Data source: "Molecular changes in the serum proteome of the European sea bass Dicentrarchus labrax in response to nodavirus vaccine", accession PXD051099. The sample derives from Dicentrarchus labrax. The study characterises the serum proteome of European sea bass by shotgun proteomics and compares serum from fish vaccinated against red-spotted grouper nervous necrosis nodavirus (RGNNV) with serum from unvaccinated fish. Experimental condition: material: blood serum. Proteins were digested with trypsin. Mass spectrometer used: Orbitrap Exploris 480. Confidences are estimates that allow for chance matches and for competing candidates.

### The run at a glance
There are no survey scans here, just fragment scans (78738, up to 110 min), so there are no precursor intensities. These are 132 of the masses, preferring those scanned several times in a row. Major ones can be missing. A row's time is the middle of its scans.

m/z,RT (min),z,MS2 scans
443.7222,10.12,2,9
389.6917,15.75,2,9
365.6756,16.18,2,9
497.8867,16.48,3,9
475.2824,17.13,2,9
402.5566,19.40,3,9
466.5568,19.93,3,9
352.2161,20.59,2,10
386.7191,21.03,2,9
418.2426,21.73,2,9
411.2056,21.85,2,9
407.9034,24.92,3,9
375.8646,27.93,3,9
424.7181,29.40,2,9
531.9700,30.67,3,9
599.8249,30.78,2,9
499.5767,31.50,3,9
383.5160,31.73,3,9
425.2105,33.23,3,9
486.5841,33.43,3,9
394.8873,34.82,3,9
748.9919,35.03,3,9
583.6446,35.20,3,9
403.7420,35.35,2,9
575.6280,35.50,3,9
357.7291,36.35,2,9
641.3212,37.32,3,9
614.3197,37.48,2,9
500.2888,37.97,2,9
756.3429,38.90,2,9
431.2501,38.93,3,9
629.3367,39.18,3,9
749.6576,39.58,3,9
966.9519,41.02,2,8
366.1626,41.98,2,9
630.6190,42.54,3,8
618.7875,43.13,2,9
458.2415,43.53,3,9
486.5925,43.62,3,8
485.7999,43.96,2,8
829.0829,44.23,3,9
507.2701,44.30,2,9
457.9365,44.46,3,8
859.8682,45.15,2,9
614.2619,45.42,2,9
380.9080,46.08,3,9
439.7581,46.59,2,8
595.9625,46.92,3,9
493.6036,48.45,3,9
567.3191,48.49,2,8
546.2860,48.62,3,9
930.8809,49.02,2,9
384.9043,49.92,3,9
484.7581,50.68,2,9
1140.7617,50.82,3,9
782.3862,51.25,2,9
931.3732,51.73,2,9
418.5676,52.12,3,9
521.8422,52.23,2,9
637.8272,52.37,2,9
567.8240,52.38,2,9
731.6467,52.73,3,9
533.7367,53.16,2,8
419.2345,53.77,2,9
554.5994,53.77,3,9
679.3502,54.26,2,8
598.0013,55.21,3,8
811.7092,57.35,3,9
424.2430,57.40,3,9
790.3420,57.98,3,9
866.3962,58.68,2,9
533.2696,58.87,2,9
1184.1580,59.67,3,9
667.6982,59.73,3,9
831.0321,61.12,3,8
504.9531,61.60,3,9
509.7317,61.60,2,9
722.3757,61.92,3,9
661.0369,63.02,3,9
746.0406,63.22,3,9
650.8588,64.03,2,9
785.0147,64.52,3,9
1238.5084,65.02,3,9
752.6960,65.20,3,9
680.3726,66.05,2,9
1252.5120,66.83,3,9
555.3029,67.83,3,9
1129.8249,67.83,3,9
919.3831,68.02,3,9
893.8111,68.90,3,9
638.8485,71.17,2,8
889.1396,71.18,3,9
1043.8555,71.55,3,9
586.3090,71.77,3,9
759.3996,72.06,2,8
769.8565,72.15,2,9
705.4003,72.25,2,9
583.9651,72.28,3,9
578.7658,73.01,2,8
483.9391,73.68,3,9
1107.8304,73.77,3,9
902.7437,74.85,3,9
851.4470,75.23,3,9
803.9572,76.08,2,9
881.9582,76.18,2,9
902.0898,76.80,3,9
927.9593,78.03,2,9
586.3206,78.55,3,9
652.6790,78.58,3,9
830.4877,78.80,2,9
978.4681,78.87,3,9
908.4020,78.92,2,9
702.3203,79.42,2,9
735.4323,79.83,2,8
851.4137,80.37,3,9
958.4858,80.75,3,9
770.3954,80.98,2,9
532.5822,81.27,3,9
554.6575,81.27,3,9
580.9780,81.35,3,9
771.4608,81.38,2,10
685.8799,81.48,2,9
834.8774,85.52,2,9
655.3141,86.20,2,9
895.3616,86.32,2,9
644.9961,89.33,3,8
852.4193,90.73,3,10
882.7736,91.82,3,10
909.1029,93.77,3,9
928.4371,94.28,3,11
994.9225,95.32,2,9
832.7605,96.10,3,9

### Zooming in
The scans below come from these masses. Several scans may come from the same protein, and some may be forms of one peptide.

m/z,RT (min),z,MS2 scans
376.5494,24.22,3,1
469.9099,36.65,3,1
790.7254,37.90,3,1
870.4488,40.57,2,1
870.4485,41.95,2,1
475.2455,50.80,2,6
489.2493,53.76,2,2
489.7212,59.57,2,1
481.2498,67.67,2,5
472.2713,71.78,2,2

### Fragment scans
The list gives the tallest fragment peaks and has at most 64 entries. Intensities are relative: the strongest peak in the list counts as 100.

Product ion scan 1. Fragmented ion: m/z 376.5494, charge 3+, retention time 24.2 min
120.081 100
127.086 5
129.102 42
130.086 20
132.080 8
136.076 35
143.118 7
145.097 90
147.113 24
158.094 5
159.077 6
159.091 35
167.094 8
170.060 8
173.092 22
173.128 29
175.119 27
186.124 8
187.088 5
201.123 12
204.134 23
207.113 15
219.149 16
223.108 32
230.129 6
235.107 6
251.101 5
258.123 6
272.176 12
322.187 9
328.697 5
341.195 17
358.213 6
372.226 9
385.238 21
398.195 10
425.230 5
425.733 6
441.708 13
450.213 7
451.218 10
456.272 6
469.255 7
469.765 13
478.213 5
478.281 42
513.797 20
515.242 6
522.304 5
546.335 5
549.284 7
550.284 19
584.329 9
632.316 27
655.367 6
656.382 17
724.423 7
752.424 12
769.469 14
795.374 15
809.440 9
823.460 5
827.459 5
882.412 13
Interpretation: TAWIRQPAGK [very strong]
Protein: Ig-like domain-containing protein (A0A8C4IS96)
Labelled peaks: 147.113 -> y1; 204.134 -> y2; 372.226 -> y4; 656.382 -> y6; 328.697 -> y6++; 769.469 -> y7; 385.238 -> y7++; 478.281 -> y8++; 513.797 -> y9++; 173.092 -> b2; 129.102 -> y1-H2O; 130.086 -> y1-NH3; 186.124 -> y2-H2O; 469.765 -> y8-NH3++; 145.097 -> a2; 456.272 -> internal-WIR; 584.329 -> internal-WIRQ; 159.091 -> Imm-W

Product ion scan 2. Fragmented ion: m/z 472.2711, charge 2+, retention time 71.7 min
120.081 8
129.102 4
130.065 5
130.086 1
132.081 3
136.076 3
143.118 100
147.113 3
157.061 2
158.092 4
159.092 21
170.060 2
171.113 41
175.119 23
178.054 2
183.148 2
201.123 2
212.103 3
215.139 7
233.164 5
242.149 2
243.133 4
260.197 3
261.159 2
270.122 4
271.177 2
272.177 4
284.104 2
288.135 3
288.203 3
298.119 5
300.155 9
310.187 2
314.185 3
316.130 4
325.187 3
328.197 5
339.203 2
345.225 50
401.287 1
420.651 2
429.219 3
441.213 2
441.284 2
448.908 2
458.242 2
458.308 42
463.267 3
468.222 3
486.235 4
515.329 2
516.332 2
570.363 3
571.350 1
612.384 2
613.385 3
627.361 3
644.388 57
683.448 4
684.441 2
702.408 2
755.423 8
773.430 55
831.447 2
Interpretation: GLEWIGIR [very strong]
Protein: a variant or close relative of Ig-like domain-containing protein (A0A8C4IS96)
Labelled peaks: 175.119 -> y1; 288.203 -> y2; 345.225 -> y3; 458.308 -> y4; 644.388 -> y5; 773.430 -> y6; 171.113 -> b2; 300.155 -> b3; 486.235 -> b4; 158.092 -> y1-NH3; 271.177 -> y2-NH3; 328.197 -> y3-NH3; 441.284 -> y4-NH3; 627.361 -> y5-NH3; 314.185 -> y5-NH3++; 755.423 -> y6-H2O; 468.222 -> b4-H2O; 143.118 -> a2; 458.242 -> a4; 463.267 -> precursor-H2O++; 215.139 -> internal-LE-CO; 243.133 -> internal-LE; 288.135 -> internal-EW-CO; 298.119 -> internal-EW-H2O; 316.130 -> internal-EW; 159.092 -> Imm-W

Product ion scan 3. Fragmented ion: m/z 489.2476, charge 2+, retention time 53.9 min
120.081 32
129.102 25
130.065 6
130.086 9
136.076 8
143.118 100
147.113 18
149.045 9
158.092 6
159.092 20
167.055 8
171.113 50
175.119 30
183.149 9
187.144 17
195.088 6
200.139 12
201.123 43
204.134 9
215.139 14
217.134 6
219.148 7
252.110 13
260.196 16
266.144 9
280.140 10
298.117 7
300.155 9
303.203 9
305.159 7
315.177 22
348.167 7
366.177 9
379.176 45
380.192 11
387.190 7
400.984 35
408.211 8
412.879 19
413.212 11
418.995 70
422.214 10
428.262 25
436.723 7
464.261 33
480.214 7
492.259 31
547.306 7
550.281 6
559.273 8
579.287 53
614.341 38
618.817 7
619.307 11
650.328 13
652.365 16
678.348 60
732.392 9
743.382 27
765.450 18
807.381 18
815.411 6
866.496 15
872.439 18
Interpretation: GLEWIGM[+15.9949]R [very strong]
Protein: a variant or close relative of Ig-like domain-containing protein (A0A8C4IS96)
Labelled peaks: 175.119 -> y1; 379.176 -> y3; 492.259 -> y4; 807.381 -> y6; 171.113 -> b2; 300.155 -> b3; 158.092 -> y1-NH3; 315.177 -> y3-CH4SO; 428.262 -> y4-CH4SO; 614.341 -> y5-CH4SO; 743.382 -> y6-CH4SO; 143.118 -> a2; 159.092 -> Imm-W

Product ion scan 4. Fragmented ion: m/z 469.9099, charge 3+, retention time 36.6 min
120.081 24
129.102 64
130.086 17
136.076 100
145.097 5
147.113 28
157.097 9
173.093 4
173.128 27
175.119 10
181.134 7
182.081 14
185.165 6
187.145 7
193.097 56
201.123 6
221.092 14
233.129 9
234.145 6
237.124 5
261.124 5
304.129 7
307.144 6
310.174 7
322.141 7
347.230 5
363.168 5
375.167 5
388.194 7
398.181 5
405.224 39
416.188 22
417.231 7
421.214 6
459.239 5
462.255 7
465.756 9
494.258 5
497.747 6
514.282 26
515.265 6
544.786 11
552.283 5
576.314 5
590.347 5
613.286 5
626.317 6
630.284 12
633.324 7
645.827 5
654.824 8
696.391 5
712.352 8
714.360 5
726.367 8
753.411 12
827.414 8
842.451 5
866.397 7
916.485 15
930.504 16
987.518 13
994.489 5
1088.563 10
Interpretation: VGYTAYYKDSLK [very strong]
Protein: a variant or close relative of Ig-like domain-containing protein (A0A8C4IS96)
Labelled peaks: 147.113 -> y1; 347.230 -> y3; 462.255 -> y4; 590.347 -> y5; 753.411 -> y6; 916.485 -> y7; 987.518 -> y8; 494.258 -> y8++; 1088.563 -> y9; 544.786 -> y9++; 626.317 -> y10++; 654.824 -> y11++; 157.097 -> b2; 421.214 -> b4; 130.086 -> y1-NH3; 645.827 -> y11-H2O++; 129.102 -> a2; 145.097 -> internal-TA-CO; 173.093 -> internal-TA; 173.128 -> internal-SL-CO; 193.097 -> internal-GY-CO; 201.123 -> internal-SL; 221.092 -> internal-GY; 304.129 -> internal-GYT-H2O; 322.141 -> internal-GYT; 136.076 -> Imm-Y

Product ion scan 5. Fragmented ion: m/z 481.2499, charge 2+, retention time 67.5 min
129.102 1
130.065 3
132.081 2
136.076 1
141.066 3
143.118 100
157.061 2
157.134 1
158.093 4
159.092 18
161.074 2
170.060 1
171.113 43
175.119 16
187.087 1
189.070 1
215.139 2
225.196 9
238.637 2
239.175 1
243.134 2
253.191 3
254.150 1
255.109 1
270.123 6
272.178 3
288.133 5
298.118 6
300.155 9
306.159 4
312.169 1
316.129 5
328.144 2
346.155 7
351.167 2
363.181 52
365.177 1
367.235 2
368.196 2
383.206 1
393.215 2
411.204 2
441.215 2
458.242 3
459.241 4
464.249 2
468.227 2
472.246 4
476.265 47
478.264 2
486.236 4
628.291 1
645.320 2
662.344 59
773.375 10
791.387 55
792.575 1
Against scan 3, this peptide measures about 16.00 Da lighter. The peaks in common include that scan's b2, b3 and y1. Moved by the same mass: scan 3's y3 to 363.181, y4 to 476.265, y6 to 791.387.
Interpretation: GLEWIGMR [very strong]
Protein: a variant or close relative of Ig-like domain-containing protein (A0A8C4IS96)
Labelled peaks: 175.119 -> y1; 306.159 -> y2; 363.181 -> y3; 476.265 -> y4; 238.637 -> y4++; 662.344 -> y5; 791.387 -> y6; 171.113 -> b2; 300.155 -> b3; 486.236 -> b4; 158.093 -> y1-NH3; 346.155 -> y3-NH3; 459.241 -> y4-NH3; 645.320 -> y5-NH3; 773.375 -> y6-H2O; 468.227 -> b4-H2O; 143.118 -> a2; 458.242 -> a4; 472.246 -> precursor-H2O++; 161.074 -> internal-GM-CO; 189.070 -> internal-GM; 215.139 -> internal-LE-CO; 243.134 -> internal-LE; 288.133 -> internal-EW-CO; 298.118 -> internal-EW-H2O; 316.129 -> internal-EW; 159.092 -> Imm-W

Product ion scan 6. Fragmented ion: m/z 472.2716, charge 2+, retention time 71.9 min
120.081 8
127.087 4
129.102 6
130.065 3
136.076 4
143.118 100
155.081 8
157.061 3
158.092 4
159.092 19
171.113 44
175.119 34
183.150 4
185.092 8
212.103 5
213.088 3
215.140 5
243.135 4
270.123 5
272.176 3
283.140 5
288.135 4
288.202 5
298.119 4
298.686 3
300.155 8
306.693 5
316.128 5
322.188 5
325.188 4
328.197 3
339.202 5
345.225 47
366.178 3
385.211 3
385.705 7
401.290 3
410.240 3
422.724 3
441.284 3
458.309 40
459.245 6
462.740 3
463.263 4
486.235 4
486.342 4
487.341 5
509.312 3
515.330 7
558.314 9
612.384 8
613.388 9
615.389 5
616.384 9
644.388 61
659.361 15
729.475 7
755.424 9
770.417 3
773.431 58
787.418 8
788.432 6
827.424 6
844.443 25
Same precursor as scan 2 and at about the same time. The peaks in common include scan 2's b3, b4, y1, y2, y3, y4, y5 and y6.
Interpretation: GLEWIGIR [very strong]
Protein: a variant or close relative of Ig-like domain-containing protein (A0A8C4IS96)
Labelled peaks: 175.119 -> y1; 288.202 -> y2; 345.225 -> y3; 458.309 -> y4; 644.388 -> y5; 773.431 -> y6; 171.113 -> b2; 300.155 -> b3; 486.235 -> b4; 158.092 -> y1-NH3; 328.197 -> y3-NH3; 441.284 -> y4-NH3; 755.424 -> y6-H2O; 143.118 -> a2; 463.263 -> precursor-H2O++; 215.140 -> internal-LE-CO; 243.135 -> internal-LE; 288.135 -> internal-EW-CO; 298.119 -> internal-EW-H2O; 316.128 -> internal-EW; 159.092 -> Imm-W

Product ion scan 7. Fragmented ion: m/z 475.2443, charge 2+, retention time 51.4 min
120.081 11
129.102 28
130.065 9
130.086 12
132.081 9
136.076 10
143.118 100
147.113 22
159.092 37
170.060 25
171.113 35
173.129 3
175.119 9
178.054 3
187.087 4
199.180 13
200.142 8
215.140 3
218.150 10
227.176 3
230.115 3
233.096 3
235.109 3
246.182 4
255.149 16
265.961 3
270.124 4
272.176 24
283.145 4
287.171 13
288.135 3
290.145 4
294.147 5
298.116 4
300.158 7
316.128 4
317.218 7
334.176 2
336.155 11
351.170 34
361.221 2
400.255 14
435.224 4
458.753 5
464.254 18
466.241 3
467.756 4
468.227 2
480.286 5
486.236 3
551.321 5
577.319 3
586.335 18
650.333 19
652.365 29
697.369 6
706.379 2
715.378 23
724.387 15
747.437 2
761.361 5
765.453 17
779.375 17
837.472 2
Interpretation: GLEWIGM[+15.9949]K [very strong]
Protein: a variant or close relative of Ig-like domain-containing protein (A0A8C4IS96)
Labelled peaks: 147.113 -> y1; 294.147 -> y2; 351.170 -> y3; 464.254 -> y4; 650.333 -> y5; 779.375 -> y6; 171.113 -> b2; 300.158 -> b3; 486.236 -> b4; 129.102 -> y1-H2O; 130.086 -> y1-NH3; 287.171 -> y3-CH4SO; 400.255 -> y4-CH4SO; 586.335 -> y5-CH4SO; 715.378 -> y6-CH4SO; 761.361 -> y6-H2O; 468.227 -> b4-H2O; 143.118 -> a2; 466.241 -> precursor-H2O++; 288.135 -> internal-EW-CO; 316.128 -> internal-EW; 159.092 -> Imm-W

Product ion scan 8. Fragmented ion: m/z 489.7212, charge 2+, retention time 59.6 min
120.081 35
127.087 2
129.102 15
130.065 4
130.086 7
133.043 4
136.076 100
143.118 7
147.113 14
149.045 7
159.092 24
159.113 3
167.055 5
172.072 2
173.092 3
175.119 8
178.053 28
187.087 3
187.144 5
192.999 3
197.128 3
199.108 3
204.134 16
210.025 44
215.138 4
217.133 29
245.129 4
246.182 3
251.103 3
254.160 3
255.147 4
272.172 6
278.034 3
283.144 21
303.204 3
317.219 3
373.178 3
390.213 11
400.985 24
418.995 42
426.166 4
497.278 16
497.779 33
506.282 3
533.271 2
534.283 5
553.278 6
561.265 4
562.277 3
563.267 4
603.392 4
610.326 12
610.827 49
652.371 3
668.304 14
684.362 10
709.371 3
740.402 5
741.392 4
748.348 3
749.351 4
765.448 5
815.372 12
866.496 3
Interpretation: YFDYWGK [strong]
Protein: a variant or close relative of Ig-like domain-containing protein (A0A8C4IS96)
Labelled peaks: 147.113 -> y1; 204.134 -> y2; 390.213 -> y3; 553.278 -> y4; 668.304 -> y5; 815.372 -> y6; 426.166 -> b3; 129.102 -> y1-H2O; 130.086 -> y1-NH3; 283.144 -> a2; 120.081 -> Imm-F; 136.076 -> Imm-Y; 159.092 -> Imm-W

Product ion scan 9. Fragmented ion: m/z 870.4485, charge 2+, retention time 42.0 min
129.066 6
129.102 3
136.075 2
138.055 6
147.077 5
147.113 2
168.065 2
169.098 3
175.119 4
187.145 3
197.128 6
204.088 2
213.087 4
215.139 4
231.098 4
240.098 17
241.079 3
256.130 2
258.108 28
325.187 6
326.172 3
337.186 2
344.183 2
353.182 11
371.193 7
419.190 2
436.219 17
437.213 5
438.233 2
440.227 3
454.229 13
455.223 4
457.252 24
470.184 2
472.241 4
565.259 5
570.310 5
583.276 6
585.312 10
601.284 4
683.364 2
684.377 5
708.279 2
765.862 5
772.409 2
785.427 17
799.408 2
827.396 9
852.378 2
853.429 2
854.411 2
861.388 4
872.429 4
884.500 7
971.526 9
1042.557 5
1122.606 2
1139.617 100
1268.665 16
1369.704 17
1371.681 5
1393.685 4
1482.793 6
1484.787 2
Interpretation: EQLTQ[+0.9840]PASVTVQPGQR [very strong]
Protein: Ig-like domain-containing protein (A0A8C4IS96)
Labelled peaks: 175.119 -> y1; 457.252 -> y4; 585.312 -> y5; 684.377 -> y6; 785.427 -> y7; 884.500 -> y8; 971.526 -> y9; 1042.557 -> y10; 1139.617 -> y11; 570.310 -> y11++; 1268.665 -> y12; 1369.704 -> y13; 1482.793 -> y14; 258.108 -> b2; 371.193 -> b3; 472.241 -> b4; 601.284 -> b5; 440.227 -> y4-NH3; 240.098 -> b2-H2O; 241.079 -> b2-NH3; 353.182 -> b3-H2O; 454.229 -> b4-H2O; 583.276 -> b5-H2O; 169.098 -> internal-PA; 187.145 -> internal-LT-CO; 197.128 -> internal-LT-H2O; 213.087 -> internal-TQ[+0.9840]-H2O; 215.139 -> internal-LT; 231.098 -> internal-TQ[+0.9840]; 256.130 -> internal-PAS; 325.187 -> internal-VQP; 326.172 -> internal-LTQ[+0.9840]-H2O; 344.183 -> internal-LTQ[+0.9840]

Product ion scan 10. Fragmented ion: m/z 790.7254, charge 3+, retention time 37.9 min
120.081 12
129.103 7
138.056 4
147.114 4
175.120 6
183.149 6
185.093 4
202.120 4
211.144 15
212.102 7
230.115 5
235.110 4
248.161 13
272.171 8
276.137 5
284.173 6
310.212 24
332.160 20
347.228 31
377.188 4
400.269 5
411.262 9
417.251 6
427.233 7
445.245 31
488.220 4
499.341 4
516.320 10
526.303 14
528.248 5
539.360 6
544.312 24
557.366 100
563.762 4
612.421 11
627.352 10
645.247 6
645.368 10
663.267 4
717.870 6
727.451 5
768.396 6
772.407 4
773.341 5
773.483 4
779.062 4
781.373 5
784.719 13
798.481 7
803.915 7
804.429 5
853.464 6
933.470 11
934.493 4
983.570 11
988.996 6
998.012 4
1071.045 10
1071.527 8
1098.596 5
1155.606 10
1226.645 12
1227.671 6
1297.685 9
Interpretation: QTFQC[+57.0215]VATHAAGN[+0.9840]GQADIVKPR [very strong]
Protein: a variant or close relative of Ig-like domain-containing protein (A0A8C4IS96)
Labelled peaks: 175.120 -> y1; 272.171 -> y2; 400.269 -> y3; 499.341 -> y4; 612.421 -> y5; 727.451 -> y6; 798.481 -> y7; 983.570 -> y9; 1098.596 -> y10; 1155.606 -> y11; 1226.645 -> y12; 1297.685 -> y13; 717.870 -> y14++; 768.396 -> y15++; 803.915 -> y16++; 853.464 -> y17++; 933.470 -> y18++; 1071.045 -> y20++; 230.115 -> b2; 377.188 -> b3; 988.996 -> y19-NH3++; 212.102 -> b2-H2O; 488.220 -> b4-NH3; 528.248 -> b9-H2O++; 563.762 -> b10-H2O++; 202.120 -> a2; 784.719 -> precursor-H2O+++; 120.081 -> Imm-F

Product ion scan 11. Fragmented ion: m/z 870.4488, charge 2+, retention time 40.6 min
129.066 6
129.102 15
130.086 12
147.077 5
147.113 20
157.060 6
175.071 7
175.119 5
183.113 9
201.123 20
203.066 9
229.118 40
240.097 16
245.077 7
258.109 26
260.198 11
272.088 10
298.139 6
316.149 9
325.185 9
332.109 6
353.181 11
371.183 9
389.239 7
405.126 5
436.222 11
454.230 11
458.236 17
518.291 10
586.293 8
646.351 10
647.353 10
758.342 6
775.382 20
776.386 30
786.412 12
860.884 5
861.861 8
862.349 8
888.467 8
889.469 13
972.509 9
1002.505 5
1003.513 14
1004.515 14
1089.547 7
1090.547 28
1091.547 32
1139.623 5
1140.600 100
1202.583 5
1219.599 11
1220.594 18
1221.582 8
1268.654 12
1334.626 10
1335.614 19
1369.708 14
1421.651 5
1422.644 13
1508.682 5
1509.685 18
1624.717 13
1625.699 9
The same precursor as scan 9. A modification may sit on another residue here, which would move the fragments between the two sites. The peaks in common include that scan's b2, y1, y12 and y13.
Interpretation: EQLTQPASVTVQPGQ[+0.9840]R [strong]
Protein: Ig-like domain-containing protein (A0A8C4IS96)
Labelled peaks: 175.119 -> y1; 458.236 -> y4; 586.293 -> y5; 786.412 -> y7; 972.509 -> y9; 1140.600 -> y11; 1268.654 -> y12; 1369.708 -> y13; 258.109 -> b2; 240.097 -> b2-H2O; 353.181 -> b3-H2O; 454.230 -> b4-H2O; 325.185 -> internal-VQP

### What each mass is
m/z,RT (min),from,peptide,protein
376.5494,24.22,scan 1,TAWIRQPAGK,Ig-like domain-containing protein (A0A8C4IS96)
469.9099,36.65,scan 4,VGYTAYYKDSLK,a variant or close relative of Ig-like domain-containing protein (A0A8C4IS96)
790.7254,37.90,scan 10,QTFQC[+57.0215]VATHAAGN[+0.9840]GQADIVKPR,a variant or close relative of Ig-like domain-containing protein (A0A8C4IS96)
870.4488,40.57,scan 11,EQLTQPASVTVQPGQ[+0.9840]R,Ig-like domain-containing protein (A0A8C4IS96)
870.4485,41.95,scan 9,EQLTQ[+0.9840]PASVTVQPGQR,Ig-like domain-containing protein (A0A8C4IS96)
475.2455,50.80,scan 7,GLEWIGM[+15.9949]K,a variant or close relative of Ig-like domain-containing protein (A0A8C4IS96)
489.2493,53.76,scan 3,GLEWIGM[+15.9949]R,a variant or close relative of Ig-like domain-containing protein (A0A8C4IS96)
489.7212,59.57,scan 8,YFDYWGK,a variant or close relative of Ig-like domain-containing protein (A0A8C4IS96)
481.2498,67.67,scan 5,GLEWIGMR,a variant or close relative of Ig-like domain-containing protein (A0A8C4IS96)
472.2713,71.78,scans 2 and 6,GLEWIGIR,a variant or close relative of Ig-like domain-containing protein (A0A8C4IS96)

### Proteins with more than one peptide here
- Scans 1, 2, 3, 4, 5, 6, 7, 8, 9, 10 and 11: 8 peptides of Ig-like domain-containing protein (A0A8C4IS96) or of its close relatives.